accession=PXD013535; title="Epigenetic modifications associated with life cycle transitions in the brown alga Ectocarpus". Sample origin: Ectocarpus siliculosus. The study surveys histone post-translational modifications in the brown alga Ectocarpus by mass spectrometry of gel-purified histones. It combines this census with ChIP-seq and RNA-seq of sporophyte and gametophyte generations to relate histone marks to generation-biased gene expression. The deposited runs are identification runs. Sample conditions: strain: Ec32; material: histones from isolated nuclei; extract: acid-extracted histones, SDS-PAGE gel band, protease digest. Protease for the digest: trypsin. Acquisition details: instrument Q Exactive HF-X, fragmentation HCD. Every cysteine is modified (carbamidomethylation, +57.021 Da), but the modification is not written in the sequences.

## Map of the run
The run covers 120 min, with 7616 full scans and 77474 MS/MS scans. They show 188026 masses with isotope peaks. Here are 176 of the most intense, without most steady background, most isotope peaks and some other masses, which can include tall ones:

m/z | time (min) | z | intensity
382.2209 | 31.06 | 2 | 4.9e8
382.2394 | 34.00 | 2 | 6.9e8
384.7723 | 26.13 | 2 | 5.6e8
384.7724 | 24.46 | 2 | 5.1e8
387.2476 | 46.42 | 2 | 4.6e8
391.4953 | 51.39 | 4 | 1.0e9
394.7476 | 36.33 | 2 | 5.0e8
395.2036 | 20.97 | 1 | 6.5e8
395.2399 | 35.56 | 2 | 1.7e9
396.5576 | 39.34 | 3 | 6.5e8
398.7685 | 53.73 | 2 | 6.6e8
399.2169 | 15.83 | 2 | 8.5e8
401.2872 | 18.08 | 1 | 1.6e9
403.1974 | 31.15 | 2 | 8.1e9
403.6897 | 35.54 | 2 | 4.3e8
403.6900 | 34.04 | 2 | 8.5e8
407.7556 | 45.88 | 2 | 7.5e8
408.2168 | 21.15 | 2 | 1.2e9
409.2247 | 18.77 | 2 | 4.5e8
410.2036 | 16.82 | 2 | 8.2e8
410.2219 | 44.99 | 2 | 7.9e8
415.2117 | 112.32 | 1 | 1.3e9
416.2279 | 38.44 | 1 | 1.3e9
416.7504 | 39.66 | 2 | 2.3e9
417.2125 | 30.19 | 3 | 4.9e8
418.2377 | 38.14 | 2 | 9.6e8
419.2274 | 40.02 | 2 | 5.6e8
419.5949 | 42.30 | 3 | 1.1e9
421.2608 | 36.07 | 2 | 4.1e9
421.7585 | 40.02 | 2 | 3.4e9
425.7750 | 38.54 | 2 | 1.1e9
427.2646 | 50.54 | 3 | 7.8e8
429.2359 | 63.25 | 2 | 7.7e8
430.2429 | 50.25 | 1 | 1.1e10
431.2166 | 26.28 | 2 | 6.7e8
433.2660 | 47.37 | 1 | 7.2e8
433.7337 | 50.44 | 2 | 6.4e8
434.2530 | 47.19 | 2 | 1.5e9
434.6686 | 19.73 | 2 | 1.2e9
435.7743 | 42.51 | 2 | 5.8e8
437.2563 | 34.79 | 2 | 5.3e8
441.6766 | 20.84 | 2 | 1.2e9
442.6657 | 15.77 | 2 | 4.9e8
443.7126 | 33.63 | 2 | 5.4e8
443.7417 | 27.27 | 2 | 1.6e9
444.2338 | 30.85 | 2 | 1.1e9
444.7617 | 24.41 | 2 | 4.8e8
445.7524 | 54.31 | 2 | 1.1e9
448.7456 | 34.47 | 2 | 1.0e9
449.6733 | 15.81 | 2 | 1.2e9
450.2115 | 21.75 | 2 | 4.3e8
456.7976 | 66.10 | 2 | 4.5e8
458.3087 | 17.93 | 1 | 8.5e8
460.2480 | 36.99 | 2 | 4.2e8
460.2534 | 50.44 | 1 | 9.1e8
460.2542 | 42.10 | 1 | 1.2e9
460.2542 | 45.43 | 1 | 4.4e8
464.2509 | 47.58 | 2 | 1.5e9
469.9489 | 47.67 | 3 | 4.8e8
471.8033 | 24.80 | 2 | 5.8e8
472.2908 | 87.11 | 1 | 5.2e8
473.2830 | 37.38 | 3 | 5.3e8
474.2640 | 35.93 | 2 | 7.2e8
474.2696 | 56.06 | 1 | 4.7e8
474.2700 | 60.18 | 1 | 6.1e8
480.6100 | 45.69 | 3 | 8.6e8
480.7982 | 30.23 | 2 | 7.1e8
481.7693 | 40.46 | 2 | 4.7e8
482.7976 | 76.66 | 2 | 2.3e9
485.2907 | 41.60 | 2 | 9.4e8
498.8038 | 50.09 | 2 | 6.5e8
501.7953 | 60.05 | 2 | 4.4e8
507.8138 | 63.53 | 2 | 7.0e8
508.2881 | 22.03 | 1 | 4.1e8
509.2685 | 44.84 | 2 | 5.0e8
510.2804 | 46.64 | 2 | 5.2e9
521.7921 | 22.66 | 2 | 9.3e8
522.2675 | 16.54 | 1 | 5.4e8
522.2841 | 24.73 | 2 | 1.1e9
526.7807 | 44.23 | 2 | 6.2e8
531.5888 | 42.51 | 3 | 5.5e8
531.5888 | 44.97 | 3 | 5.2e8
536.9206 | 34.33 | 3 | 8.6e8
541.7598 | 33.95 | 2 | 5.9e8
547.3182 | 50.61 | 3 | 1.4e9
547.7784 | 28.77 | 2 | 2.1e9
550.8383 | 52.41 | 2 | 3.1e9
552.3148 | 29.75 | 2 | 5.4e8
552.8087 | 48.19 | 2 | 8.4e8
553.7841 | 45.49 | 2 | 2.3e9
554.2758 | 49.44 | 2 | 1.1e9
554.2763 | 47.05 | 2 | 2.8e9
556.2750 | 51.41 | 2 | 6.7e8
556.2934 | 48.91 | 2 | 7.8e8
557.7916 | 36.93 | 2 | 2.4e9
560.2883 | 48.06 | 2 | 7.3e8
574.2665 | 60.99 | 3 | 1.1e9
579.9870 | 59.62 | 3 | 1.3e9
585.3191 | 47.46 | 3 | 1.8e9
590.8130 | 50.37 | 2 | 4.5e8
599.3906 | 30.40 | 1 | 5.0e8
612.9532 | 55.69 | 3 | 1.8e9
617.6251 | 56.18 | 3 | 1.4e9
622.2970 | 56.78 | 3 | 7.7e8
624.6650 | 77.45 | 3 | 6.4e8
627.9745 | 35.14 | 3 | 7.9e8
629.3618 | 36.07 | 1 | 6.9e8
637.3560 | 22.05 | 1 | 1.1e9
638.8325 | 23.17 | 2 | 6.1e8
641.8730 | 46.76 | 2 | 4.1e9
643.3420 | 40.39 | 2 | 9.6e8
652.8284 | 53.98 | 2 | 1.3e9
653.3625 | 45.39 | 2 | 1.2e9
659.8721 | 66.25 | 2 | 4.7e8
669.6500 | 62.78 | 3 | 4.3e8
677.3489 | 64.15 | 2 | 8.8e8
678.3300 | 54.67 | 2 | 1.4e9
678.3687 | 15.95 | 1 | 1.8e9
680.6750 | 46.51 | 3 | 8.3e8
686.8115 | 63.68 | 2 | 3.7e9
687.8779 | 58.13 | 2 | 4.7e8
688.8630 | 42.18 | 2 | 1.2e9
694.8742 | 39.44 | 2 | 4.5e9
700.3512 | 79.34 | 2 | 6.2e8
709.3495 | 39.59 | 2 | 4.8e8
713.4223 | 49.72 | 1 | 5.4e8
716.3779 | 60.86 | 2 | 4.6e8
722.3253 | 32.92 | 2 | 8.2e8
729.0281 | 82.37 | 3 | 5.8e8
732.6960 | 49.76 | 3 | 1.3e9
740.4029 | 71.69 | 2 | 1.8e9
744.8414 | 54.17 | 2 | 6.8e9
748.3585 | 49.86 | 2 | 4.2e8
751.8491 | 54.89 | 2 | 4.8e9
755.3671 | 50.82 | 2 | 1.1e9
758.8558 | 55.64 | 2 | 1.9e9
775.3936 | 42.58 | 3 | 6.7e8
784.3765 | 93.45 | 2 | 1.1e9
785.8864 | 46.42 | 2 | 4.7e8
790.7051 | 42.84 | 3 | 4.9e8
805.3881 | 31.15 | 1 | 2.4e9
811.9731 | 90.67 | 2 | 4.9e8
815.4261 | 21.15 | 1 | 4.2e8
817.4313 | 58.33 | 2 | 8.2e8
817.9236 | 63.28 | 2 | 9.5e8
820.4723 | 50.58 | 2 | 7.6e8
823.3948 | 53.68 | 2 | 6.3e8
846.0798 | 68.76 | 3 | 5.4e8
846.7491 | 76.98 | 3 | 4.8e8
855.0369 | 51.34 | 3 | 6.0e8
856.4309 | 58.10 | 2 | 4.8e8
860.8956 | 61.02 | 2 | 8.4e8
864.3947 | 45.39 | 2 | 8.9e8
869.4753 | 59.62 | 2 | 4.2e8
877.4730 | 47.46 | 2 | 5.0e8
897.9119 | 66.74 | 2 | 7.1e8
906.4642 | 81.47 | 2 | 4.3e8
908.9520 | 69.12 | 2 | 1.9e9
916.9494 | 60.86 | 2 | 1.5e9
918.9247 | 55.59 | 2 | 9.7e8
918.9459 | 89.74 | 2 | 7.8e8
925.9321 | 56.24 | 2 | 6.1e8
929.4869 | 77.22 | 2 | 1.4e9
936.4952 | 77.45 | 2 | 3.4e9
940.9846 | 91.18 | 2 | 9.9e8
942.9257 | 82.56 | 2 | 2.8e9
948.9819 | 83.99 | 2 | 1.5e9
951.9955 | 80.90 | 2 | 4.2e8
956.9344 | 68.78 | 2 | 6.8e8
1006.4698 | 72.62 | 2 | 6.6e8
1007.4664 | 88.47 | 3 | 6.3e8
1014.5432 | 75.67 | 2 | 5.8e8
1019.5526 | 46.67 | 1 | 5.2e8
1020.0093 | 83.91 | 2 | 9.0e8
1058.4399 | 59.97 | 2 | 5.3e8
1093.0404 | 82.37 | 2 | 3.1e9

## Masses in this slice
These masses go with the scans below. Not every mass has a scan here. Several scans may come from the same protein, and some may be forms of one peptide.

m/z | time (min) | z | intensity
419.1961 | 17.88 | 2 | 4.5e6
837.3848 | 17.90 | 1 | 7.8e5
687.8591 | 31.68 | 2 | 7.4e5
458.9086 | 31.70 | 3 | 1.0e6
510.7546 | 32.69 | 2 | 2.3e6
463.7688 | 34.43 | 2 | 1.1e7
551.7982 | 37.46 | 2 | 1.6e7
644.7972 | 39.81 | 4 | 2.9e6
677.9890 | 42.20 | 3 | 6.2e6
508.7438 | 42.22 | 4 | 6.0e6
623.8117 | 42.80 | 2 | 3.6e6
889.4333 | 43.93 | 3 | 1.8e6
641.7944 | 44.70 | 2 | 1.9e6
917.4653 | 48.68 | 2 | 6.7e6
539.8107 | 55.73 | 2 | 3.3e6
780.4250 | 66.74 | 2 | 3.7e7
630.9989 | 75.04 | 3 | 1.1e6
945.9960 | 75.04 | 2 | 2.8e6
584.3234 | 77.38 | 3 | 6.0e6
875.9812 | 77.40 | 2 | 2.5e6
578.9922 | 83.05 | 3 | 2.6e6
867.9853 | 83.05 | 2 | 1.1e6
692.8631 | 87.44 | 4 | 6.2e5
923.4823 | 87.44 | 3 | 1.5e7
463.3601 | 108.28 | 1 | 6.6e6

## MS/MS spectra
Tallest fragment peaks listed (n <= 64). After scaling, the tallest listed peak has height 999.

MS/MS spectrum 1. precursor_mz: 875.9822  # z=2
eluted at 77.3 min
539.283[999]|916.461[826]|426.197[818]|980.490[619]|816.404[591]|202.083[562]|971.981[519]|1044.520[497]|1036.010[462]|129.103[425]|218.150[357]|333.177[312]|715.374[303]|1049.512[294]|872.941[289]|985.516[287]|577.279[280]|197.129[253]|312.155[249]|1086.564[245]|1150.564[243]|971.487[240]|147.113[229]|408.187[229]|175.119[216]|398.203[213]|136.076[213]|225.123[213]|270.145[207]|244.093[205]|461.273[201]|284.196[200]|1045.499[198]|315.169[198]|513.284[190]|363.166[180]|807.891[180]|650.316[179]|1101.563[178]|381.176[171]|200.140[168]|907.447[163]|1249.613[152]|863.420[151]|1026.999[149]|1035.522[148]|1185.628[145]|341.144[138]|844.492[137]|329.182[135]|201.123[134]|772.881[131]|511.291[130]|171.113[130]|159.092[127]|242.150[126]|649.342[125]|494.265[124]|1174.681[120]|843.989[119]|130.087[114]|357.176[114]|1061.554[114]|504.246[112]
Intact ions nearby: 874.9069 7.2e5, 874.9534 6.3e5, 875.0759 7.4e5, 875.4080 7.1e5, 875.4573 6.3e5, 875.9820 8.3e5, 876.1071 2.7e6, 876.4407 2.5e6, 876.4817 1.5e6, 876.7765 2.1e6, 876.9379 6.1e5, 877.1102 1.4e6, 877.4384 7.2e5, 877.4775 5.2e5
Peak annotations:
| m/z | ion |
|---|---|
| 147.113 | y1 |
| 577.279 | y4 |
| 1061.554 | y8 |
| 649.342 | y10^2 |
| 171.113 | b2 |
| 284.196 | b3 |
| 1174.681 | b11 |
| 129.103 | y1-H2O |
| 130.087 | y1-NH3 |
| 513.284 | y4-CH4SO |
| 1044.520 | y8-NH3 |
| 843.989 | p-CH4SO^2 |
| 159.092 | immonium W |
| 844.492 | p-CH4SO^2 13C |
Candidate sequences: {"GLILGHVELLEPM[Oxidation]WK": "very likely"}

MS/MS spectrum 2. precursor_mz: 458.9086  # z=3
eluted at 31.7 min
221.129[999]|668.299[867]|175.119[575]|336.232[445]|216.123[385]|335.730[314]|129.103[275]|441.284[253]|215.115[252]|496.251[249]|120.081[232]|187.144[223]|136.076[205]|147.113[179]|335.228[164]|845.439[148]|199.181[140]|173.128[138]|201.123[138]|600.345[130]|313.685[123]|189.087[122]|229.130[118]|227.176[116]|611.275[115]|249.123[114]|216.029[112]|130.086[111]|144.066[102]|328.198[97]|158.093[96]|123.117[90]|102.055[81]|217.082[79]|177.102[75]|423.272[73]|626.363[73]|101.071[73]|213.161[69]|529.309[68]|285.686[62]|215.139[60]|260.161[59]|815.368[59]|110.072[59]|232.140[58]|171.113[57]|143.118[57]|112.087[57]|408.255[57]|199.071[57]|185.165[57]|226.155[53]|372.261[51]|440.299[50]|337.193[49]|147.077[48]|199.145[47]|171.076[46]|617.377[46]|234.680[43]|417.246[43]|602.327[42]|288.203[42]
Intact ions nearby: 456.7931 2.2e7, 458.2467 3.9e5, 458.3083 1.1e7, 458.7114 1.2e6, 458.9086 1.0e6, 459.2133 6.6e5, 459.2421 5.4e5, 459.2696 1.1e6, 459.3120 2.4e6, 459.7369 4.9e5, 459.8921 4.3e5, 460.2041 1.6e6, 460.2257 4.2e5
Peak annotations:
| m/z | ion |
|---|---|
| 147.113 | y1 |
| 372.261 | y3 |
| 845.439 | y8 |
| 217.082 | b2 |
| 129.103 | y1-H2O |
| 130.086 | y1-NH3 |
| 199.071 | b2-H2O |
| 189.087 | a2 |
| 102.055 | immonium E |
Candidate sequences: {"DTVTLGTEDAPKK": "very likely"}
Probably mixed in: TFGDAYSR (2+), giving y1 175.119, b2 249.123, y4 496.251, y5 611.275, y6 668.299, y7 815.368

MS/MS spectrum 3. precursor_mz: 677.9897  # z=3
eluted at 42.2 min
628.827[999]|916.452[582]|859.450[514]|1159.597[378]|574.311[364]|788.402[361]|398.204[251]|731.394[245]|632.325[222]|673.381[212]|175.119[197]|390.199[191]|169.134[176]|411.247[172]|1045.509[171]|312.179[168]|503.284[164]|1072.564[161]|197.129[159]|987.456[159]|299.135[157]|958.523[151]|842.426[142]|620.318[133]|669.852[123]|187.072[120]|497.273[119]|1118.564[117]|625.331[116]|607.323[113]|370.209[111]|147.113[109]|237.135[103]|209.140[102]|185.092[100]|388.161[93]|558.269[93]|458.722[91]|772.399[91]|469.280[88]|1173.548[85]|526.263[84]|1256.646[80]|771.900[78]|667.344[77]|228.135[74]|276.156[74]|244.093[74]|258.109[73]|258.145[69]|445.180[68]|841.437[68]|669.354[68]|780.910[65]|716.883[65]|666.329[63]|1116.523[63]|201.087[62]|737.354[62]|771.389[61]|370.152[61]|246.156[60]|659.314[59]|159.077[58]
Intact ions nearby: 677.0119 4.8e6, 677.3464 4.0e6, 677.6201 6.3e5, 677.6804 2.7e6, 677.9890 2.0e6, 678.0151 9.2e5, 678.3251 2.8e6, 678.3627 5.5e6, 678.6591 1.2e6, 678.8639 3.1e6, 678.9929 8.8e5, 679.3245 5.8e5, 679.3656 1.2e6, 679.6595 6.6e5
Peak annotations:
| m/z | ion |
|---|---|
| 175.119 | y1 |
| 312.179 | y2 |
| 411.247 | y3 |
| 574.311 | y4 |
| 673.381 | y5 |
| 788.402 | y6 |
| 859.450 | y7 |
| 916.452 | y8 |
| 1045.509 | y9 |
| 1173.548 | y11 |
| 388.161 | b3 |
| 445.180 | b4 |
| 558.269 | b5 |
| 659.314 | b6 |
| 987.456 | b10 |
| 771.389 | y6-NH3 |
| 841.437 | y7-H2O |
| 842.426 | y7-NH3 |
| 370.152 | b3-H2O |
| 244.093 | internal GAD |
| 258.109 | internal EAG |
Candidate sequences: {"SYHGLTEAGAEGADVYVHR": "near certain"}

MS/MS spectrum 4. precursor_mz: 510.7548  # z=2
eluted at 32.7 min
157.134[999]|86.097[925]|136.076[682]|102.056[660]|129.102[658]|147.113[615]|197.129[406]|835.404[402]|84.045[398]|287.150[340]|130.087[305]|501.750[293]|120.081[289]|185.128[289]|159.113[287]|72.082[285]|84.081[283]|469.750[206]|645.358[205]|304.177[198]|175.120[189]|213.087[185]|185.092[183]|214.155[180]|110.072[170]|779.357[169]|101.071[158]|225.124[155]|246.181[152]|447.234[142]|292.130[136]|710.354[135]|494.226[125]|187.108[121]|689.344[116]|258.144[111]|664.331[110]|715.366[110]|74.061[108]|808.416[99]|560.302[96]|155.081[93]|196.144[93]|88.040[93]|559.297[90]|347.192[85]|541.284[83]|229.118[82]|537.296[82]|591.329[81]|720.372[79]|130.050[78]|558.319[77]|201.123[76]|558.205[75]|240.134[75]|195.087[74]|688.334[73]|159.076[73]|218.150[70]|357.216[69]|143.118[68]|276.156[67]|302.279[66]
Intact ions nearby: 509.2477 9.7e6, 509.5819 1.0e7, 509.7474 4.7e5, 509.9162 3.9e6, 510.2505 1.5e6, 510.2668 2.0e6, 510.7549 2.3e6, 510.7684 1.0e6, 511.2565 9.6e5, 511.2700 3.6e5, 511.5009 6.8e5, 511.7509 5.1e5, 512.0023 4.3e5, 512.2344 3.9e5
Peak annotations:
| m/z | ion |
|---|---|
| 147.113 | y1 |
| 276.156 | y2 |
| 347.192 | y3 |
| 494.226 | y4 |
| 664.331 | y6 |
| 779.357 | y7 |
| 129.102 | y1-H2O |
| 130.087 | y1-NH3 |
| 258.144 | y2-H2O |
| 715.366 | y7-CH4SO |
| 225.124 | b2-NH3 |
| 101.071 | a1 |
| 214.155 | a2 |
| 501.750 | p-H2O^2 |
| 84.045 | immonium E-H2O |
| 84.081 | immonium K-NH3 |
| 86.097 | immonium L/I |
| 88.040 | immonium D |
| 102.056 | immonium E |
Candidate sequences: {"QLDGLM[Oxidation]AEK": "very likely"}

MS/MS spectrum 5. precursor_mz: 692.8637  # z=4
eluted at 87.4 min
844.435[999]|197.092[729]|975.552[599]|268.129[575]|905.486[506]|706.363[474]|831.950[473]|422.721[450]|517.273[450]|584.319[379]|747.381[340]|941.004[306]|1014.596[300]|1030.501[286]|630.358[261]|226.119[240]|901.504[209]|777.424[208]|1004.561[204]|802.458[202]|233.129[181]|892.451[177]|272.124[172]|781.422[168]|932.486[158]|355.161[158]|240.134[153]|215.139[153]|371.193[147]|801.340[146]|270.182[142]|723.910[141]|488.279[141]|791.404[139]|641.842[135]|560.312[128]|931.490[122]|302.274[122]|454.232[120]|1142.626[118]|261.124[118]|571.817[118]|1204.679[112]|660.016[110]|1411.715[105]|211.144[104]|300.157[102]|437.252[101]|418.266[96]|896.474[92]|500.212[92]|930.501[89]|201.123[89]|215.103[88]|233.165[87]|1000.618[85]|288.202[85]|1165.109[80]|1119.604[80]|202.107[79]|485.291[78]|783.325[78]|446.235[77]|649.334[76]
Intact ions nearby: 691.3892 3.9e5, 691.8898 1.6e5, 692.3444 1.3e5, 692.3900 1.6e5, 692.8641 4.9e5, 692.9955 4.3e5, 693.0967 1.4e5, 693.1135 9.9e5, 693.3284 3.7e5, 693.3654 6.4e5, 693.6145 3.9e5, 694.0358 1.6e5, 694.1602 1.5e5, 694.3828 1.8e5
Peak annotations:
| m/z | ion |
|---|---|
| 437.252 | y3 |
| 584.319 | y4 |
| 747.381 | y5 |
| 844.435 | y6 |
| 422.721 | y6^2 |
| 1030.501 | y8 |
| 1165.109 | y19^2 |
| 215.139 | b2 |
| 270.182 | internal VGL |
| 300.157 | internal ELG |
| 355.161 | internal PQE |
| 454.232 | internal PQEV |
Candidate sequences: {"LTPQEVGLRPELYELGEPYFYVR": "very likely"}

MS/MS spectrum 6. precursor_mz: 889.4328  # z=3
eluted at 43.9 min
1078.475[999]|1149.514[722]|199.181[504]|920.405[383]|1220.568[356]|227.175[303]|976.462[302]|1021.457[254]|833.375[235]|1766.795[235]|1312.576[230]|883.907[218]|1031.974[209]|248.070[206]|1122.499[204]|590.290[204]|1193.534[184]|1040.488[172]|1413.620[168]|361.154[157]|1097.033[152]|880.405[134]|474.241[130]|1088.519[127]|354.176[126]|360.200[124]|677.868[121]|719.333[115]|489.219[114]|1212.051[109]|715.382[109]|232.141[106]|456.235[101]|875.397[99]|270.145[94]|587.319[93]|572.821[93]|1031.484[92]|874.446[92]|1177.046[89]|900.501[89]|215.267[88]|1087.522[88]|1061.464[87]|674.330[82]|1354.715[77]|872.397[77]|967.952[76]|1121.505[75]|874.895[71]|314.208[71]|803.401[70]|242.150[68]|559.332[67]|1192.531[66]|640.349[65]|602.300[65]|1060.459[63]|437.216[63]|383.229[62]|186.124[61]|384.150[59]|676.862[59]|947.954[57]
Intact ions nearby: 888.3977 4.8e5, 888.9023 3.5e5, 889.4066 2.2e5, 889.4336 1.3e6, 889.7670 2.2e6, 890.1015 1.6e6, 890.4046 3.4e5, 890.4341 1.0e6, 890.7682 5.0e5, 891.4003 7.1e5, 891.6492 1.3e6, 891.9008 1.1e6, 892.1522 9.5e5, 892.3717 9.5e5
Peak annotations:
| m/z | ion |
|---|---|
| 232.141 | y2 |
| 360.200 | y3 |
| 590.290 | y5 |
| 719.333 | y6 |
| 833.375 | y7 |
| 920.405 | y8 |
| 1021.457 | y9 |
| 1078.475 | y10 |
| 1149.514 | y11 |
| 1312.576 | y12 |
| 1413.620 | y13 |
| 1766.795 | y17 |
| 883.907 | y17^2 |
| 947.954 | y18^2 |
| 976.462 | y19^2 |
| 1040.488 | y20^2 |
| 1097.033 | y21^2 |
| 1177.046 | y22^2 |
| 1220.568 | y23^2 |
| 227.175 | b2 |
| 314.208 | b3 |
| 474.241 | b4 |
| 587.319 | b5 |
| 715.382 | b6 |
| 900.501 | b8 |
| 1354.715 | b13 |
| 677.868 | b13^2 |
| 1060.459 | y10-H2O |
| 1061.464 | y10-NH3 |
| 874.895 | y17-H2O^2 |
| 875.397 | y17-NH3^2 |
| 967.952 | y19-NH3^2 |
| 1031.484 | y20-H2O^2 |
| 1031.974 | y20-NH3^2 |
| 1088.519 | y21-NH3^2 |
| 1212.051 | y23-NH3^2 |
| 456.235 | b4-H2O |
| 199.181 | a2 |
| 559.332 | a5 |
| 186.124 | internal GK |
| 242.150 | internal LQ |
| 248.070 | internal SC |
| 354.176 | internal PGAQ |
| 361.154 | internal LSC |
Candidate sequences: {"LLSCLQGKPGAQTYAGTSNETEQGR": "near certain"}

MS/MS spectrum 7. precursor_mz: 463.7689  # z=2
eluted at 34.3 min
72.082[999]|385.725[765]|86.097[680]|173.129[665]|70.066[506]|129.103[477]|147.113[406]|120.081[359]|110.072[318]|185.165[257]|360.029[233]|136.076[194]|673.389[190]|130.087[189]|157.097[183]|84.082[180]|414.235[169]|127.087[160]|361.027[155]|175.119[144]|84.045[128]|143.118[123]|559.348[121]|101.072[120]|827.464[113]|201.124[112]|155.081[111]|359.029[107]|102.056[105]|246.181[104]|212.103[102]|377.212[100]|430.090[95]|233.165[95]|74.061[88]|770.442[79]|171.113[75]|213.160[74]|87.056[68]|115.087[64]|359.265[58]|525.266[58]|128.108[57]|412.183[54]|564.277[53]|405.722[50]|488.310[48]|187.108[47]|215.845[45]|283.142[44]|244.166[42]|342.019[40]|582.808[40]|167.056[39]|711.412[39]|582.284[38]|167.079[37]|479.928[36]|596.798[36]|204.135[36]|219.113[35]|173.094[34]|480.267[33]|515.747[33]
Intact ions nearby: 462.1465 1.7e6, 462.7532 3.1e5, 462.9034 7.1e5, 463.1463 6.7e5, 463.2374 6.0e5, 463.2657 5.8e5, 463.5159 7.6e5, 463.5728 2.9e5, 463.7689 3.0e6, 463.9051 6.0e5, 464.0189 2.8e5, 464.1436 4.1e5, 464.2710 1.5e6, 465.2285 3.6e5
Peak annotations:
| m/z | ion |
|---|---|
| 147.113 | y1 |
| 246.181 | y2 |
| 359.265 | y3 |
| 488.310 | y4 |
| 559.348 | y5 |
| 673.389 | y6 |
| 770.442 | y7 |
| 385.725 | y7^2 |
| 827.464 | y8 |
| 414.235 | y8^2 |
| 157.097 | b2 |
| 130.087 | y1-NH3 |
| 377.212 | y7-NH3^2 |
| 405.722 | y8-NH3^2 |
| 129.103 | a2 |
| 127.087 | internal GP-CO |
| 155.081 | internal GP |
| 185.165 | internal LV-CO |
| 212.103 | internal PN |
| 213.160 | internal LV |
| 283.142 | internal PNA |
| 412.183 | internal PNAE |
| 525.266 | internal PNAEL |
| 70.066 | immonium P |
| 72.082 | immonium V |
| 84.045 | immonium E-H2O |
| 84.082 | immonium K-NH3 |
| 86.097 | immonium L/I |
| 87.056 | immonium N |
| 102.056 | immonium E |
Candidate sequences: {"VGPNAELVK": "near certain"}

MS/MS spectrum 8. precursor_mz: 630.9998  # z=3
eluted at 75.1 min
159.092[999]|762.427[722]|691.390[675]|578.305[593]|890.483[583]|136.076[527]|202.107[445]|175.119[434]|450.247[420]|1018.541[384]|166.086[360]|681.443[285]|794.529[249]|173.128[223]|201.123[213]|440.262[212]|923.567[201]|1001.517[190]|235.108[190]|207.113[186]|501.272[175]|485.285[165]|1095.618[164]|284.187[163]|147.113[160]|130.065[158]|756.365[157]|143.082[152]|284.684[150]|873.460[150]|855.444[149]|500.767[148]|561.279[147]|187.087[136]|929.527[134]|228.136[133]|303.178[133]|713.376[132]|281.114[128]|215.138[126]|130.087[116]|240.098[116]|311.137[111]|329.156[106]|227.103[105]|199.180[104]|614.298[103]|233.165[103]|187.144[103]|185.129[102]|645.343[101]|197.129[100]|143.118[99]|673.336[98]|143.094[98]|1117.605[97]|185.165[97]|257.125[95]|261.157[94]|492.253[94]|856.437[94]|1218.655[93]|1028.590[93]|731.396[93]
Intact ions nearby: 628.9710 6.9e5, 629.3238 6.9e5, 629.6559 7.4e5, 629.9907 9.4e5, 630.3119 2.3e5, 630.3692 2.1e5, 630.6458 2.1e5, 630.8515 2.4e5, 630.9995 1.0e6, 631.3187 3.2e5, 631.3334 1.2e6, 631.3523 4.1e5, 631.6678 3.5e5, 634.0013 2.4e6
Peak annotations:
| m/z | ion |
|---|---|
| 175.119 | y1 |
| 303.178 | y2 |
| 450.247 | y3 |
| 578.305 | y4 |
| 691.390 | y5 |
| 762.427 | y6 |
| 890.483 | y7 |
| 1018.541 | y8 |
| 1117.605 | y9 |
| 1218.655 | y10 |
| 143.082 | b2 |
| 329.156 | b3 |
| 673.336 | b7 |
| 873.460 | b9 |
| 1001.517 | b10 |
| 561.279 | y4-NH3 |
| 756.365 | b8-H2O |
| 855.444 | b9-H2O |
| 173.128 | internal TV-CO |
| 185.129 | internal AL |
| 187.144 | internal IT-CO |
| 197.129 | internal IT-H2O |
| 201.123 | internal TV |
| 215.138 | internal IT |
| 228.136 | internal VQ |
| 257.125 | internal QQ |
| 159.092 | immonium W |
Candidate sequences: {"AAWSSGITVQQALQFQR": "near certain"}

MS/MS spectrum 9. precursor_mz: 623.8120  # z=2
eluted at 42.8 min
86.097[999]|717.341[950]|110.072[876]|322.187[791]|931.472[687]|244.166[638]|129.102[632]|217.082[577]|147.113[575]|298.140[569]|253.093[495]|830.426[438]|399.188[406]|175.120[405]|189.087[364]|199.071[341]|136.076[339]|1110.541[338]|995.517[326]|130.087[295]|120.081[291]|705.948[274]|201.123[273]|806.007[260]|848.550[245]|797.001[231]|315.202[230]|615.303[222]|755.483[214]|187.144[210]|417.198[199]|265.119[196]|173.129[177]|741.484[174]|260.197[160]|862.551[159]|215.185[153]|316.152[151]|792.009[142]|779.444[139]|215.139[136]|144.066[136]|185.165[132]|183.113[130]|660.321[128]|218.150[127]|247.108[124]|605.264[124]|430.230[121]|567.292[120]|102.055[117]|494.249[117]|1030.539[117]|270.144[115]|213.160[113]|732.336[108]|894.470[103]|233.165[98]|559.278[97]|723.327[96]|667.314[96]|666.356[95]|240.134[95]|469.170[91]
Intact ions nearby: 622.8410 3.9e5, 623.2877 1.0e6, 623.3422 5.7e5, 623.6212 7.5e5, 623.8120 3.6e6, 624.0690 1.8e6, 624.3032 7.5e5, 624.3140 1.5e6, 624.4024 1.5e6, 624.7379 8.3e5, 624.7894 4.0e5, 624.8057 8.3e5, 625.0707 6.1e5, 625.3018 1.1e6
Relative to scan 2, the neutral mass is about 128.09 Da lighter. Recurring here: that scan's b2 and y1. Moved by the same mass: that scan's y3 to 244.166 (y2 here), y8 to 717.341 (y7 here).
Peak annotations:
| m/z | ion |
|---|---|
| 147.113 | y1 |
| 244.166 | y2 |
| 315.202 | y3 |
| 430.230 | y4 |
| 559.278 | y5 |
| 660.321 | y6 |
| 717.341 | y7 |
| 830.426 | y8 |
| 931.472 | y9 |
| 1030.539 | y10 |
| 217.082 | b2 |
| 316.152 | b3 |
| 417.198 | b4 |
| 129.102 | y1-H2O |
| 130.087 | y1-NH3 |
| 199.071 | b2-H2O |
| 298.140 | b3-H2O |
| 399.188 | b4-H2O |
| 189.087 | a2 |
| 615.303 | p-NH3^2 |
| 173.129 | internal TV-CO |
| 183.113 | internal TV-H2O |
| 187.144 | internal TL-CO |
| 201.123 | internal TV |
| 215.139 | internal TL |
| 86.097 | immonium L/I |
| 102.055 | immonium E |
Candidate sequences: {"DTVTLGTEDAPK": "near certain"}
Probably mixed in: HDTDLVSASFR (2+), giving y1 175.120, b2 253.093, y2 322.187, b4 469.170, y5 567.292, y6 666.356, y7 779.444, y8 894.470, y9 995.517, y10 1110.541

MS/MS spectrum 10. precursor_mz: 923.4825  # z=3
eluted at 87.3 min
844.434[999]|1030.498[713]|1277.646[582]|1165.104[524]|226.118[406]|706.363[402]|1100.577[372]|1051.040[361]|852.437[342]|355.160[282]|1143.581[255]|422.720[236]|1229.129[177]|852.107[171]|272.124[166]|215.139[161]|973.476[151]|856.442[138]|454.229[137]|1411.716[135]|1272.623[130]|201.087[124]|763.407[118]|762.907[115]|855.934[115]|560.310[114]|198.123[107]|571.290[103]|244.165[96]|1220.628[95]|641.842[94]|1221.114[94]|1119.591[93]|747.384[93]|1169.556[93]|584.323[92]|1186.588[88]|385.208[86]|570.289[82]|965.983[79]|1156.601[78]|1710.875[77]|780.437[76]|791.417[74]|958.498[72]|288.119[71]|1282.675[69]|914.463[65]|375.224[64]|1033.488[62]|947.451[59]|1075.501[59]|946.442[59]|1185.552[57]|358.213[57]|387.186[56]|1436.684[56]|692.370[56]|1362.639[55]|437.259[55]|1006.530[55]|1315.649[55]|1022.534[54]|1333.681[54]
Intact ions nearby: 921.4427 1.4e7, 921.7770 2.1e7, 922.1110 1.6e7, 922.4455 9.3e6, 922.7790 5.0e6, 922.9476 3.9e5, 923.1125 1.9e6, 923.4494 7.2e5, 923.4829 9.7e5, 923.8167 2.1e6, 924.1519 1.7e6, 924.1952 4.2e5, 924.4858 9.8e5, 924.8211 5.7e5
The same neutral mass as scan 5, at another charge and at about the same time. Shared peaks include that scan's b2, y4, y5, y6, y6^2, y8 and y19^2.
Peak annotations:
| m/z | ion |
|---|---|
| 584.323 | y4 |
| 747.384 | y5 |
| 844.434 | y6 |
| 422.720 | y6^2 |
| 973.476 | y7 |
| 1030.498 | y8 |
| 1143.581 | y9 |
| 1272.623 | y10 |
| 965.983 | y15^2 |
| 1022.534 | y16^2 |
| 1051.040 | y17^2 |
| 1100.577 | y18^2 |
| 1165.104 | y19^2 |
| 1229.129 | y20^2 |
| 1277.646 | y21^2 |
| 852.107 | y21^3 |
| 215.139 | b2 |
| 1220.628 | y20-NH3^2 |
| 198.123 | internal PQ-CO |
| 226.118 | internal PQ |
| 355.160 | internal PQE |
| 454.229 | internal PQEV |
| 852.437 | y21^3 13C |
Candidate sequences: {"LTPQEVGLRPELYELGEPYFYVR": "near certain"}

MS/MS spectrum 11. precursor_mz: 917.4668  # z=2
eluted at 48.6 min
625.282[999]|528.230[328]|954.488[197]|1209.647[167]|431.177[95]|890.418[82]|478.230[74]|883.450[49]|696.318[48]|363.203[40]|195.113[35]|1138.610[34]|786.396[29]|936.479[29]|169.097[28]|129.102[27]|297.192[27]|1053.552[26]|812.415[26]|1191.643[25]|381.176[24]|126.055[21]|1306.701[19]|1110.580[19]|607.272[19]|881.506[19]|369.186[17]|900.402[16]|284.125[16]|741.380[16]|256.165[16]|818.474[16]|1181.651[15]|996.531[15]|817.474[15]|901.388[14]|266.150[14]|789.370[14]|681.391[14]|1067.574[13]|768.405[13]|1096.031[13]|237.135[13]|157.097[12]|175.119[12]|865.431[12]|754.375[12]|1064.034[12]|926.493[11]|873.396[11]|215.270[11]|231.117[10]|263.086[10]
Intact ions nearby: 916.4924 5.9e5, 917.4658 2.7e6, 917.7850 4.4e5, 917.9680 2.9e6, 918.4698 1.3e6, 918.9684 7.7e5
Peak annotations:
| m/z | ion |
|---|---|
| 263.086 | y2 |
| 431.177 | y4 |
| 528.230 | y5 |
| 625.282 | y6 |
| 696.318 | y7 |
| 157.097 | b2 |
| 256.165 | b3 |
| 681.391 | b7 |
| 881.506 | b9 |
| 996.531 | b10 |
| 1067.574 | b11 |
| 1138.610 | b12 |
| 1209.647 | b13 |
| 1306.701 | b14 |
| 607.272 | y6-H2O |
| 1191.643 | b13-H2O |
| 129.102 | a2 |
| 1181.651 | a13 |
| 169.097 | internal PA |
| 195.113 | internal PP |
| 266.150 | internal APP |
| 284.125 | internal PAD |
| 297.192 | internal PAK |
| 363.203 | internal APPP |
| 381.176 | internal PPAD |
| 478.230 | internal PPPAD |
Candidate sequences: {"GVVPAKETVDAAAPPPADE": "near certain"}

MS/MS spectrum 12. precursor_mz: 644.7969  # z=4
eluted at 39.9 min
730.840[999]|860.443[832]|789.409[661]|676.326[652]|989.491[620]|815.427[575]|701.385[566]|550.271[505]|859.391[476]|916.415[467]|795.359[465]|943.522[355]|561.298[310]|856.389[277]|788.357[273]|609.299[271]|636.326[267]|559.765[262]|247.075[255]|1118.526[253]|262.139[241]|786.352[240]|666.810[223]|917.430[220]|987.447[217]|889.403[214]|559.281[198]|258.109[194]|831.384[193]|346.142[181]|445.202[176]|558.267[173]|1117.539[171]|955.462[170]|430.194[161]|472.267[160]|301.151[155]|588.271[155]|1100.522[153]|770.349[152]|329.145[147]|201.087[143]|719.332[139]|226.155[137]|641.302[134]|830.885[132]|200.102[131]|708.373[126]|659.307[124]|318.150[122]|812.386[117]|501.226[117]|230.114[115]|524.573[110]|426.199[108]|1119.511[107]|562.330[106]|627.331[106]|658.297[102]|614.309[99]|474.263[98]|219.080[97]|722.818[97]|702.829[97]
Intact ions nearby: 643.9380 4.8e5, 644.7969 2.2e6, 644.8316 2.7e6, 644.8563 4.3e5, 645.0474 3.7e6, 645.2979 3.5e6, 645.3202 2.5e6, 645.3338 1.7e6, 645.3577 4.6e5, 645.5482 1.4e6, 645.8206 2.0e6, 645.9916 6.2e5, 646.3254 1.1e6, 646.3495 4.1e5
Against scan 3, this peptide measures about 544.21 Da heavier. The peaks in common include that scan's b5, b6 and b10. Moved by the same mass: that scan's y1 to 719.332 (y6 here), y2 to 856.389 (y7 here), y3 to 955.462 (y8 here), y4 to 1118.526 (y9 here).
Peak annotations:
| m/z | ion |
|---|---|
| 262.139 | y2 |
| 719.332 | y6 |
| 856.389 | y7 |
| 955.462 | y8 |
| 1118.526 | y9 |
| 559.765 | y9^2 |
| 609.299 | y10^2 |
| 666.810 | y11^2 |
| 730.840 | y13^2 |
| 795.359 | y14^2 |
| 830.885 | y15^2 |
| 558.267 | b5 |
| 659.307 | b6 |
| 788.357 | b7 |
| 859.391 | b8 |
| 430.194 | b8^2 |
| 916.415 | b9 |
| 987.447 | b10 |
| 1100.522 | b21^2 |
| 658.297 | y11-NH3^2 |
| 786.352 | y14-H2O^2 |
| 641.302 | b6-H2O |
| 770.349 | b7-H2O |
| 200.102 | internal AGA |
| 258.109 | internal EAG |
| 329.145 | internal EAGA |
| 831.384 | y15^2 13C |
Candidate sequences: {"SYHGLTEAGAEGADVYVHREGDDK": "near certain"}

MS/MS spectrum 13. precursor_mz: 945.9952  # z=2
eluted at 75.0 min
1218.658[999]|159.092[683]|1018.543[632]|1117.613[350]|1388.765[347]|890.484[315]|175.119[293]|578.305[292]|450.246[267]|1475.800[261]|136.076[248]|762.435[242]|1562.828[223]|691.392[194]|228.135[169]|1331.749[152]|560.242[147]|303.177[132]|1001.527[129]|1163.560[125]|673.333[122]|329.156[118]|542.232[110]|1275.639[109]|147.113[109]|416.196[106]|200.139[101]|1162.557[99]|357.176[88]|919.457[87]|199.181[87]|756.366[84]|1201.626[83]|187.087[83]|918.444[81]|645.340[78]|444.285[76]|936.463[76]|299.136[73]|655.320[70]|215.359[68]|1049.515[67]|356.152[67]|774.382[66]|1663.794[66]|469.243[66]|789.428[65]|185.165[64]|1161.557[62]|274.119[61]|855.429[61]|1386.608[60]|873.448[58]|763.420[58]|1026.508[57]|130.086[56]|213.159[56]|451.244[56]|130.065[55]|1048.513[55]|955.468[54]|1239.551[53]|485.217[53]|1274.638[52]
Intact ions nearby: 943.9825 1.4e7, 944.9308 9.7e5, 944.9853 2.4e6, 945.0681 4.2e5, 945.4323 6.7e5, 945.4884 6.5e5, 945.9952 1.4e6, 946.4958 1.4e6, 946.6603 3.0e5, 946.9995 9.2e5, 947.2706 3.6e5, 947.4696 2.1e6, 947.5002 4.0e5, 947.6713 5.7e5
The same neutral mass as scan 8, in a different charge state and at about the same time. Shared peaks include scan 8's y2, y3, y4, y5, y7, y8, y9 and y10.
Peak annotations:
| m/z | ion |
|---|---|
| 175.119 | y1 |
| 303.177 | y2 |
| 450.246 | y3 |
| 578.305 | y4 |
| 691.392 | y5 |
| 890.484 | y7 |
| 1018.543 | y8 |
| 1117.613 | y9 |
| 1218.658 | y10 |
| 1331.749 | y11 |
| 1388.765 | y12 |
| 1475.800 | y13 |
| 1562.828 | y14 |
| 416.196 | b4 |
| 560.242 | b6 |
| 673.333 | b7 |
| 774.382 | b8 |
| 873.448 | b9 |
| 1001.527 | y8-NH3 |
| 1201.626 | y10-NH3 |
| 485.217 | b5-H2O |
| 542.232 | b6-H2O |
| 655.320 | b7-H2O |
| 756.366 | b8-H2O |
| 855.429 | b9-H2O |
| 645.340 | a7 |
| 200.139 | internal VQ-CO |
| 228.135 | internal VQ |
| 274.119 | internal WS |
| 159.092 | immonium W |
Candidate sequences: {"AAWSSGITVQQALQFQR": "near certain"}

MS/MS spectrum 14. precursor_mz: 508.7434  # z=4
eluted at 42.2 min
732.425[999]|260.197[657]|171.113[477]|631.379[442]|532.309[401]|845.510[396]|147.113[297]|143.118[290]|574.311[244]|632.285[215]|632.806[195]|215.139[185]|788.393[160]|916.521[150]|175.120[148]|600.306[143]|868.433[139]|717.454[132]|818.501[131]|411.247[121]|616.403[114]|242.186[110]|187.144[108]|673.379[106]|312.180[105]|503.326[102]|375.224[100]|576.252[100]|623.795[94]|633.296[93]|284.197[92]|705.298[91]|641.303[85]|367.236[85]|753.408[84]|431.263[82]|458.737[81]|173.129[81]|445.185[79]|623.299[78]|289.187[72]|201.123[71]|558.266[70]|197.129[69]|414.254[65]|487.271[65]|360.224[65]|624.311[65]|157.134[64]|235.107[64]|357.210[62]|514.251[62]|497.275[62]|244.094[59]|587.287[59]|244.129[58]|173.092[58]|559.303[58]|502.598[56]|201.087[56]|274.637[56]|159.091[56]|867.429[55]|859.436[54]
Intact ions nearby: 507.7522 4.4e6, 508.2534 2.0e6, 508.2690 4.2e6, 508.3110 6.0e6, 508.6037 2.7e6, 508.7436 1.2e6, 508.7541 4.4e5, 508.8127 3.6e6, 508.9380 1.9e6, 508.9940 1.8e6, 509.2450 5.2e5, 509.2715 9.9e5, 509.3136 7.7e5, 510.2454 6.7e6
Same neutral mass as scan 3, in a different charge state and at about the same time. The peaks in common include scan 3's b4, b5, y1, y2, y3, y4, y5 and y7.
Peak annotations:
| m/z | ion |
|---|---|
| 175.120 | y1 |
| 312.180 | y2 |
| 411.247 | y3 |
| 574.311 | y4 |
| 673.379 | y5 |
| 859.436 | y7 |
| 458.737 | y8^2 |
| 587.287 | y11^2 |
| 445.185 | b4 |
| 558.266 | b5 |
| 514.251 | y9-H2O^2 |
| 641.303 | b6-H2O |
Candidate sequences: {"SYHGLTEAGAEGADVYVHR": "very likely"}
Probably mixed in: VAITVTAAAAK (2+), giving y1 147.113, b2 171.113, b3 284.197, y3 289.187, y4 360.224, y5 431.263, y6 532.309, y7 631.379, y8 732.425, y9 845.510

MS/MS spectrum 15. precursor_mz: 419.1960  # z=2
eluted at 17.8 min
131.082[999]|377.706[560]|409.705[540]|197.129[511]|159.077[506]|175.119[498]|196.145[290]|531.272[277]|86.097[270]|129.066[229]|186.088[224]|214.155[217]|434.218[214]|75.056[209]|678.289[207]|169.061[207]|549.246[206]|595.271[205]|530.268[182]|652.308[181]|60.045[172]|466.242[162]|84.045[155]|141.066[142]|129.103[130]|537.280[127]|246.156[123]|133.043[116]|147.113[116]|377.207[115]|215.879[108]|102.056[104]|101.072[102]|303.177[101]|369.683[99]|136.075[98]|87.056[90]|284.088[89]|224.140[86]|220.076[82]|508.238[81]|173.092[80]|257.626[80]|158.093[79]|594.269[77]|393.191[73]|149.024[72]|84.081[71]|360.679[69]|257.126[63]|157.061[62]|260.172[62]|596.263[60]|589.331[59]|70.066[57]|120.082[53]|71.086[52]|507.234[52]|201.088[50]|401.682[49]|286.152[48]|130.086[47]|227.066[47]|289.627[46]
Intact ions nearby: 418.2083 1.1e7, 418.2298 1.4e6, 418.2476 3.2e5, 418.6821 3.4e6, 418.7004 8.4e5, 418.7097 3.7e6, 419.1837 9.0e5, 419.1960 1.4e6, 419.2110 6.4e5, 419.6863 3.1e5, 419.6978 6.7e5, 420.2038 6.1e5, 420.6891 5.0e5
Peak annotations:
| m/z | ion |
|---|---|
| 175.119 | y1 |
| 303.177 | y2 |
| 466.242 | y3 |
| 537.280 | y4 |
| 652.308 | y5 |
| 186.088 | b2 |
| 286.152 | y2-NH3 |
| 169.061 | b2-NH3 |
| 284.088 | b3-NH3 |
| 158.093 | a2 |
| 84.045 | immonium Q-NH3 |
| 101.072 | immonium Q |
| 136.075 | immonium Y |
Candidate sequences: {"GQDAYQR": "very likely", "QGDFSQR": "long shot"}
Another sequence also explains some of the peaks.

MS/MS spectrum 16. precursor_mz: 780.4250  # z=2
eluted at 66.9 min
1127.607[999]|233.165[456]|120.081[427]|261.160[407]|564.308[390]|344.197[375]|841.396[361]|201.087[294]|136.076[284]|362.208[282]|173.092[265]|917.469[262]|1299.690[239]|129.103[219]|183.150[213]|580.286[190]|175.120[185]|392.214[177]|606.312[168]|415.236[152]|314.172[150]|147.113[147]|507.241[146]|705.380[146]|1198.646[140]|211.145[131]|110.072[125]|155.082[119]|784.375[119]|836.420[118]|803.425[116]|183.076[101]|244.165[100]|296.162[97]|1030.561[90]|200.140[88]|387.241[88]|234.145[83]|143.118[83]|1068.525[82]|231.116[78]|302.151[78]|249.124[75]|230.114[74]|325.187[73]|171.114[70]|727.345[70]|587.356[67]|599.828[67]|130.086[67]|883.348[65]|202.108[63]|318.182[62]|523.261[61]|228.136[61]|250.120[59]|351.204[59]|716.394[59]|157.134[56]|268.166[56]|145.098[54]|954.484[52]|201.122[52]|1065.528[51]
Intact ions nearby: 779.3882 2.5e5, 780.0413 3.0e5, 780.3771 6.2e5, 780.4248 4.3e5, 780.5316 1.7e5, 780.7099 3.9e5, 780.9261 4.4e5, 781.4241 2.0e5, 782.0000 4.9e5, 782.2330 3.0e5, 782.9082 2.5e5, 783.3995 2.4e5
Peak annotations:
| m/z | ion |
|---|---|
| 175.120 | y1 |
| 587.356 | y5 |
| 716.394 | y6 |
| 803.425 | y7 |
| 917.469 | y8 |
| 1030.561 | y9 |
| 1127.607 | y10 |
| 564.308 | y10^2 |
| 1198.646 | y11 |
| 599.828 | y11^2 |
| 1299.690 | y12 |
| 261.160 | b2 |
| 362.208 | b3 |
| 344.197 | b3-H2O |
| 415.236 | b4-H2O |
| 233.165 | a2 |
| 143.118 | internal VA-CO |
| 145.098 | internal TA-CO |
| 155.082 | internal TA-H2O |
| 171.114 | internal VA |
| 173.092 | internal TA |
| 183.150 | internal PI-CO |
| 200.140 | internal IN-CO |
| 211.145 | internal PI |
| 228.136 | internal IN |
| 231.116 | internal FT-H2O |
| 249.124 | internal FT |
| 325.187 | internal PIN |
| 120.081 | immonium F |
Candidate sequences: {"IFTAPINSEIEVAR": "near certain"}
Probably mixed in: EALM[Oxidation]TTVHAMTATQMVVDGTSK (3+), giving y1 147.113, b2 201.087, y2 234.145, b3 314.172, y4 392.214, y5 507.241, y6 606.312, y7 705.380, y8 836.420, y10 1065.528

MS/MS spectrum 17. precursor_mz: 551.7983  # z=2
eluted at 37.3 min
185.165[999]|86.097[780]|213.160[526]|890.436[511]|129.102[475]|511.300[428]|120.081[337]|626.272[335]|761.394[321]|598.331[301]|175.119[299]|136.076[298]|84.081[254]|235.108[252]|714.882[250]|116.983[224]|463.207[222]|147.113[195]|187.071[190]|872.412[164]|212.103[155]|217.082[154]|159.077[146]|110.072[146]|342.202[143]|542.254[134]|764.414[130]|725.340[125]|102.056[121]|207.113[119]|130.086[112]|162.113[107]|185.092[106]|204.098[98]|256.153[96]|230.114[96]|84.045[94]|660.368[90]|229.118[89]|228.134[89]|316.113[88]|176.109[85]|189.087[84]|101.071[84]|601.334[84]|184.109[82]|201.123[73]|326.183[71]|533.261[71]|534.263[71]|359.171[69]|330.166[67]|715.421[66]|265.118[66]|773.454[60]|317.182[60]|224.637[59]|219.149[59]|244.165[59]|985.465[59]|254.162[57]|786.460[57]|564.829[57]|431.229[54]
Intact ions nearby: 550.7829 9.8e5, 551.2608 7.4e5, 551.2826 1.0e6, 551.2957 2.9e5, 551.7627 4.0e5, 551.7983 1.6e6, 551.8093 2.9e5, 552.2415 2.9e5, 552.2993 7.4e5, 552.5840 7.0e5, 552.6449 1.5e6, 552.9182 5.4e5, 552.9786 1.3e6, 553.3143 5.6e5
Peak annotations:
| m/z | ion |
|---|---|
| 175.119 | y1 |
| 511.300 | y5 |
| 256.153 | y5^2 |
| 598.331 | y6 |
| 761.394 | y7 |
| 890.436 | y8 |
| 213.160 | b2 |
| 342.202 | b3 |
| 326.183 | y3-NH3 |
| 185.165 | a2 |
| 185.092 | internal SP |
| 201.123 | internal VE-CO |
| 229.118 | internal VE |
| 84.045 | immonium E-H2O |
| 86.097 | immonium L/I |
| 102.056 | immonium E |
| 136.076 | immonium Y |
Candidate sequences: {"LVEYSPAPAR": "near certain"}

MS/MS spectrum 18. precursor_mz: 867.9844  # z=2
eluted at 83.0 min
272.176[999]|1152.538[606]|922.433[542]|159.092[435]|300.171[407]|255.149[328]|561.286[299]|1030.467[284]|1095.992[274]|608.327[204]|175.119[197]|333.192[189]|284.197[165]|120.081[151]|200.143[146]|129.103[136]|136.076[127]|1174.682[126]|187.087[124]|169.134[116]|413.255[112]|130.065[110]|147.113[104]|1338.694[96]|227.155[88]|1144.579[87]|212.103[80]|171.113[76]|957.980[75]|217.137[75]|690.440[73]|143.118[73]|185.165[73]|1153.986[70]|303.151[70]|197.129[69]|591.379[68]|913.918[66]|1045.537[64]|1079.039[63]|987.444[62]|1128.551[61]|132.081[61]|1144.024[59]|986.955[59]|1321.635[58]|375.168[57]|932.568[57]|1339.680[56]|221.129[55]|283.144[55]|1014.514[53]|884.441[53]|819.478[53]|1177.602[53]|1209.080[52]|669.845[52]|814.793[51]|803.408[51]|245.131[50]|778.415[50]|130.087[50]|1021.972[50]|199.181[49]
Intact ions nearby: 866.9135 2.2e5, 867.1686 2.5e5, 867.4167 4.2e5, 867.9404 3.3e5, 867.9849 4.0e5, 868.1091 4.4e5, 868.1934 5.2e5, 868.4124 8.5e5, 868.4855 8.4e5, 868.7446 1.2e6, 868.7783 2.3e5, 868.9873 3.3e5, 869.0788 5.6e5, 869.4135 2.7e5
Relative to scan 1, the neutral mass is about 16.00 Da lighter. Recurring here: that scan's b2, b3, b11 and y1. Moved by the same mass: that scan's y4 to 561.286, y8 to 1045.537.
Peak annotations:
| m/z | ion |
|---|---|
| 147.113 | y1 |
| 333.192 | y2 |
| 561.286 | y4 |
| 803.408 | y6 |
| 1045.537 | y8 |
| 1338.694 | y11 |
| 669.845 | y11^2 |
| 171.113 | b2 |
| 284.197 | b3 |
| 690.440 | b7 |
| 819.478 | b8 |
| 932.568 | b9 |
| 1174.682 | b11 |
| 129.103 | y1-H2O |
| 130.087 | y1-NH3 |
| 143.118 | a2 |
| 159.092 | immonium W |
Candidate sequences: {"GLILGHVELLEPMWK": "near certain"}

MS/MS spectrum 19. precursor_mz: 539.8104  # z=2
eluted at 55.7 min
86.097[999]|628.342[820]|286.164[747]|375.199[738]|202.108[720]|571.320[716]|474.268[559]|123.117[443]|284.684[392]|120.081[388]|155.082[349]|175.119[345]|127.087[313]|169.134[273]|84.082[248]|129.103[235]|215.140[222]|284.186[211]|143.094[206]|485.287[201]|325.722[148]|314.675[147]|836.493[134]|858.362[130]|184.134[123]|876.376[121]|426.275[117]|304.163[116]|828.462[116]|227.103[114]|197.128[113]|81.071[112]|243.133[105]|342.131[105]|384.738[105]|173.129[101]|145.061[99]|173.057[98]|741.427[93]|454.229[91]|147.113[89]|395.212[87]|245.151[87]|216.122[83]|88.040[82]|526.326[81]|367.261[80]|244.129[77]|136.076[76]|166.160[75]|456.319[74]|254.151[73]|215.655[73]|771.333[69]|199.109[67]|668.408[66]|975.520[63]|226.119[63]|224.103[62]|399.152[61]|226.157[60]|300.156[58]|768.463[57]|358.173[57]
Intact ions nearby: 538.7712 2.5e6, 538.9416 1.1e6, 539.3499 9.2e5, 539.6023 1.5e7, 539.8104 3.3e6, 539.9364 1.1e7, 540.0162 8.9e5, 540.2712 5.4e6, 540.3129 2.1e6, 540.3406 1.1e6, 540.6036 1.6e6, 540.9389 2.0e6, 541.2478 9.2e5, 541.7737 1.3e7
Peak annotations:
| m/z | ion |
|---|---|
| 147.113 | y1 |
| 454.229 | y4 |
| 836.493 | y8 |
| 243.133 | b2 |
| 300.156 | b3 |
| 129.103 | y1-H2O |
| 474.268 | y9-H2O^2 |
| 215.140 | a2 |
| 84.082 | immonium K-NH3 |
| 86.097 | immonium L/I |
| 136.076 | immonium Y |
Candidate sequences: {"LEGVILGSYK": "very likely"}
Probably mixed in: DGPEDKFSLGPVAER (3+), giving b2 173.057, y1 175.119, y2 304.163, y3 375.199, b4 399.152, y5 571.320, y6 628.342, y7 741.427, y8 828.462, b8 876.376, y9 975.520

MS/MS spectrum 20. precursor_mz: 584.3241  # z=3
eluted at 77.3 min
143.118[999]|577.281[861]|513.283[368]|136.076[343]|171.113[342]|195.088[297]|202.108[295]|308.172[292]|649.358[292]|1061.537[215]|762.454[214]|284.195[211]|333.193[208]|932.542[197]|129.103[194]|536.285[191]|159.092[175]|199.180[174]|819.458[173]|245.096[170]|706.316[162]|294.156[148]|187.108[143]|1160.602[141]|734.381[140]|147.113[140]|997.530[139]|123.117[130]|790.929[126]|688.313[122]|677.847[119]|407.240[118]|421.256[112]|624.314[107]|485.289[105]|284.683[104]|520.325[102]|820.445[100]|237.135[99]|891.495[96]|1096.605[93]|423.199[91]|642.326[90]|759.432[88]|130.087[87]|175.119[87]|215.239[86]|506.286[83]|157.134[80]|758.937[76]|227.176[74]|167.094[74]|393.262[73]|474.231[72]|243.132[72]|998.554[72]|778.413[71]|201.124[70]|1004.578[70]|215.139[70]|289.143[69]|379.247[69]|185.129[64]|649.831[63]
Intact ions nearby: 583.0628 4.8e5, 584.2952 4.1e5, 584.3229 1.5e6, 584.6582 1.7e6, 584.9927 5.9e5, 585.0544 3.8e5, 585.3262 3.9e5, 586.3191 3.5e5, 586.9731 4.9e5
The same neutral mass as scan 1, in a different charge state and at about the same time. Shared peaks include scan 1's b2, b3, y1, y4 and y8.
Peak annotations:
| m/z | ion |
|---|---|
| 147.113 | y1 |
| 333.193 | y2 |
| 577.281 | y4 |
| 289.143 | y4^2 |
| 706.316 | y5 |
| 1061.537 | y8 |
| 1160.602 | y9 |
| 677.847 | y11^2 |
| 734.381 | y12^2 |
| 790.929 | y13^2 |
| 171.113 | b2 |
| 284.195 | b3 |
| 819.458 | b8 |
| 932.542 | b9 |
| 129.103 | y1-H2O |
| 130.087 | y1-NH3 |
| 513.283 | y4-CH4SO |
| 642.326 | y5-CH4SO |
| 688.313 | y5-H2O |
| 997.530 | y8-CH4SO |
| 1096.605 | y9-CH4SO |
| 143.118 | a2 |
| 167.094 | internal GH-CO |
| 195.088 | internal GH |
| 199.180 | internal LI-CO |
| 215.139 | internal EL-CO |
| 227.176 | internal LI |
| 237.135 | internal HV |
| 243.132 | internal EL |
| 245.096 | internal PM[Oxidation] |
| 294.156 | internal GHV |
| 308.172 | internal LGH |
| 407.240 | internal LGHV |
| 421.256 | internal ILGH |
| 423.199 | internal GHVE |
| 159.092 | immonium W |
Candidate sequences: {"GLILGHVELLEPM[Oxidation]WK": "near certain"}

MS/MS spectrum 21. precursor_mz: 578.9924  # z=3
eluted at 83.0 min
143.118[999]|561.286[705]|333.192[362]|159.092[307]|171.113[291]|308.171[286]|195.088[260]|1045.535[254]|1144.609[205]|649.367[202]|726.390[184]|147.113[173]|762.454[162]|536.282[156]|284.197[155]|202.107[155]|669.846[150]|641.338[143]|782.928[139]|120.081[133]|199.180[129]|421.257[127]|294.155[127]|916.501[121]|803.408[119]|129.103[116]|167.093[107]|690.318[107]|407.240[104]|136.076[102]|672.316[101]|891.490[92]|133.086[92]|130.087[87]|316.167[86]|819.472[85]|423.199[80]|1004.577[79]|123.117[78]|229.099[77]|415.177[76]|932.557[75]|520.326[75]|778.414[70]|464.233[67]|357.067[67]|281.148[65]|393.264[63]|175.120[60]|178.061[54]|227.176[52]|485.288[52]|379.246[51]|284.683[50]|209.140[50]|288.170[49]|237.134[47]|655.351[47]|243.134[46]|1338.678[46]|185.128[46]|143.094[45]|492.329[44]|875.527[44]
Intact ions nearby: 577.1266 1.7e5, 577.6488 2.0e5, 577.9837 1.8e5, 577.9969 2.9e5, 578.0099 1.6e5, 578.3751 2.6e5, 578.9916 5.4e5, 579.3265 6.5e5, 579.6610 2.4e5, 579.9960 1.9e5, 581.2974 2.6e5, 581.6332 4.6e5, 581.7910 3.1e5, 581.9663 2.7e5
Same neutral mass as scan 18, at another charge and at about the same time. The peaks in common include that scan's b9, y1, y2, y4, y6, y8, y11 and y11^2.
Peak annotations:
| m/z | ion |
|---|---|
| 147.113 | y1 |
| 333.192 | y2 |
| 464.233 | y3 |
| 561.286 | y4 |
| 281.148 | y4^2 |
| 803.408 | y6 |
| 916.501 | y7 |
| 1045.535 | y8 |
| 1144.609 | y9 |
| 641.338 | y10^2 |
| 1338.678 | y11 |
| 669.846 | y11^2 |
| 726.390 | y12^2 |
| 782.928 | y13^2 |
| 171.113 | b2 |
| 284.197 | b3 |
| 819.472 | b8 |
| 932.557 | b9 |
| 129.103 | y1-H2O |
| 130.087 | y1-NH3 |
| 316.167 | y2-NH3 |
| 672.316 | y5-H2O |
| 143.118 | a2 |
| 167.093 | internal GH-CO |
| 195.088 | internal GH |
| 199.180 | internal LI-CO |
| 209.140 | internal HV-CO |
| 227.176 | internal LI |
| 229.099 | internal PM |
| 237.134 | internal HV |
| 243.134 | internal EL |
| 294.155 | internal GHV |
| 308.171 | internal LGH |
| 407.240 | internal LGHV |
| 415.177 | internal PMW |
| 421.257 | internal ILGH |
| 423.199 | internal GHVE |
| 159.092 | immonium W |
Candidate sequences: {"GLILGHVELLEPMWK": "near certain"}

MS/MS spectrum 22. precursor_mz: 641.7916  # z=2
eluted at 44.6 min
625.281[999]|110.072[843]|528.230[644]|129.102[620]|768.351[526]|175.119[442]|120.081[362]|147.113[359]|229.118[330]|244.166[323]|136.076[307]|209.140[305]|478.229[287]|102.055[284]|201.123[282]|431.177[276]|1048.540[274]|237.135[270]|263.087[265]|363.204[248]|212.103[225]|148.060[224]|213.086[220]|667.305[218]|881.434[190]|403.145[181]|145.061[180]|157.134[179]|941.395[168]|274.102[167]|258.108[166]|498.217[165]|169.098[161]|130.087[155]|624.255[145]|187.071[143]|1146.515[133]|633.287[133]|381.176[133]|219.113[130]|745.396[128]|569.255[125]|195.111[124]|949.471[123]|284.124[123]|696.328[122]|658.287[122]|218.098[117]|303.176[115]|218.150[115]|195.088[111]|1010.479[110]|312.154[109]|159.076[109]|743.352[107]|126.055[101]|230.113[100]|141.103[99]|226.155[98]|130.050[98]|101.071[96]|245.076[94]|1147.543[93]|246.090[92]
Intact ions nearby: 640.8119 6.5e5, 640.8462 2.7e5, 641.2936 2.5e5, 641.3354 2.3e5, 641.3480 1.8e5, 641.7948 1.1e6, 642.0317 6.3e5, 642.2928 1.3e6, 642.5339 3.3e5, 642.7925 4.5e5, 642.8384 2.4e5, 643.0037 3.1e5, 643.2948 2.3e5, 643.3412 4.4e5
Relative to scan 11, the neutral mass is about 551.35 Da lighter. The peaks in common include that scan's y2, y4, y5, y6 and y7.
Peak annotations:
| m/z | ion |
|---|---|
| 148.060 | y1 |
| 263.087 | y2 |
| 431.177 | y4 |
| 528.230 | y5 |
| 625.281 | y6 |
| 696.328 | y7 |
| 949.471 | b10 |
| 130.050 | y1-H2O |
| 245.076 | y2-H2O |
| 213.086 | b2-H2O |
| 312.154 | b3-H2O |
| 498.217 | b5-H2O |
| 569.255 | b6-H2O |
| 102.055 | a1 |
| 633.287 | p-NH3^2 |
| 258.108 | internal DAA |
| 284.124 | internal PAD |
| 363.204 | internal APPP |
| 381.176 | internal PPAD |
| 478.229 | internal PPPAD |
Candidate sequences: {"ETVDAAAPPPADE": "near certain"}

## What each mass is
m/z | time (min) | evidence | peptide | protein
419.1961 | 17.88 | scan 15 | GQDAYQR | Uncharacterized protein (D7FYW2)
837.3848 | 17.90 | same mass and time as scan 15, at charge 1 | GQDAYQR | Uncharacterized protein (D7FYW2)
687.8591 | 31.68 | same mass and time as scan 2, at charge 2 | DTVTLGTEDAPKK | Uncharacterized
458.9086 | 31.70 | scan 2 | DTVTLGTEDAPKK | Uncharacterized
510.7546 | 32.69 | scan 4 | QLDGLM[Oxidation]AEK | Uncharacterized
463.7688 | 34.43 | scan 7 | VGPNAELVK | Uncharacterized
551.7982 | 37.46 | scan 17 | LVEYSPAPAR | Uncharacterized
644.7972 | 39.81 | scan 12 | SYHGLTEAGAEGADVYVHREGDDK | Uncharacterized protein (D7FYW2)
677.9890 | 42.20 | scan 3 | SYHGLTEAGAEGADVYVHR | Uncharacterized protein (D7FYW2)
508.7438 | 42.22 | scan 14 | SYHGLTEAGAEGADVYVHR | Uncharacterized protein (D7FYW2)
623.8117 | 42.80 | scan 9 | DTVTLGTEDAPK | Uncharacterized
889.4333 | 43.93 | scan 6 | LLSCLQGKPGAQTYAGTSNETEQGR | Uncharacterized
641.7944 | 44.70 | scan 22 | ETVDAAAPPPADE | Uncharacterized protein (D7FYW2)
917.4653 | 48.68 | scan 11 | GVVPAKETVDAAAPPPADE | Uncharacterized protein (D7FYW2)
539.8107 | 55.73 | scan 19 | LEGVILGSYK | Uncharacterized
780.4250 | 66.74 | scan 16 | IFTAPINSEIEVAR | Uncharacterized protein (D7FYW2)
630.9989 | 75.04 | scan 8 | AAWSSGITVQQALQFQR | Uncharacterized protein (D7FYW2)
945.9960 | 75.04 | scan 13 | AAWSSGITVQQALQFQR | Uncharacterized protein (D7FYW2)
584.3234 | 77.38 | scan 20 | GLILGHVELLEPM[Oxidation]WK | Uncharacterized protein (D7FYW2)
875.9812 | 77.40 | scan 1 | GLILGHVELLEPM[Oxidation]WK | Uncharacterized protein (D7FYW2)
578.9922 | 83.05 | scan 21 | GLILGHVELLEPMWK | Uncharacterized protein (D7FYW2)
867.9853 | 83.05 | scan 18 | GLILGHVELLEPMWK | Uncharacterized protein (D7FYW2)
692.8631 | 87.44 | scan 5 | LTPQEVGLRPELYELGEPYFYVR | Uncharacterized protein (D7FYW2)
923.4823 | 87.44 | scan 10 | LTPQEVGLRPELYELGEPYFYVR | Uncharacterized protein (D7FYW2)
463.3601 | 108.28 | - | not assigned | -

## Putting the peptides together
- Scans 1, 3, 5, 8, 10, 11, 12, 13, 14, 15, 16, 18, 20, 21 and 22: 9 peptides of Uncharacterized protein (Esi_0035_0114, D7FYW2). These scans cover residues 75-81, 85-108, 115-146, 154-167, 189-211 and 237-255 of its 255 residues.
- Scans 2, 4, 6, 7, 9, 17 and 19: 7 peptides of Similar to Uncharacterized protein conserved in bacteria with a cystatin-like fold (Uncharacterized, D7FN21). These scans cover residues 48-72, 78-86, 273-281, 305-317, 358-367 and 564-573 of its 598 residues.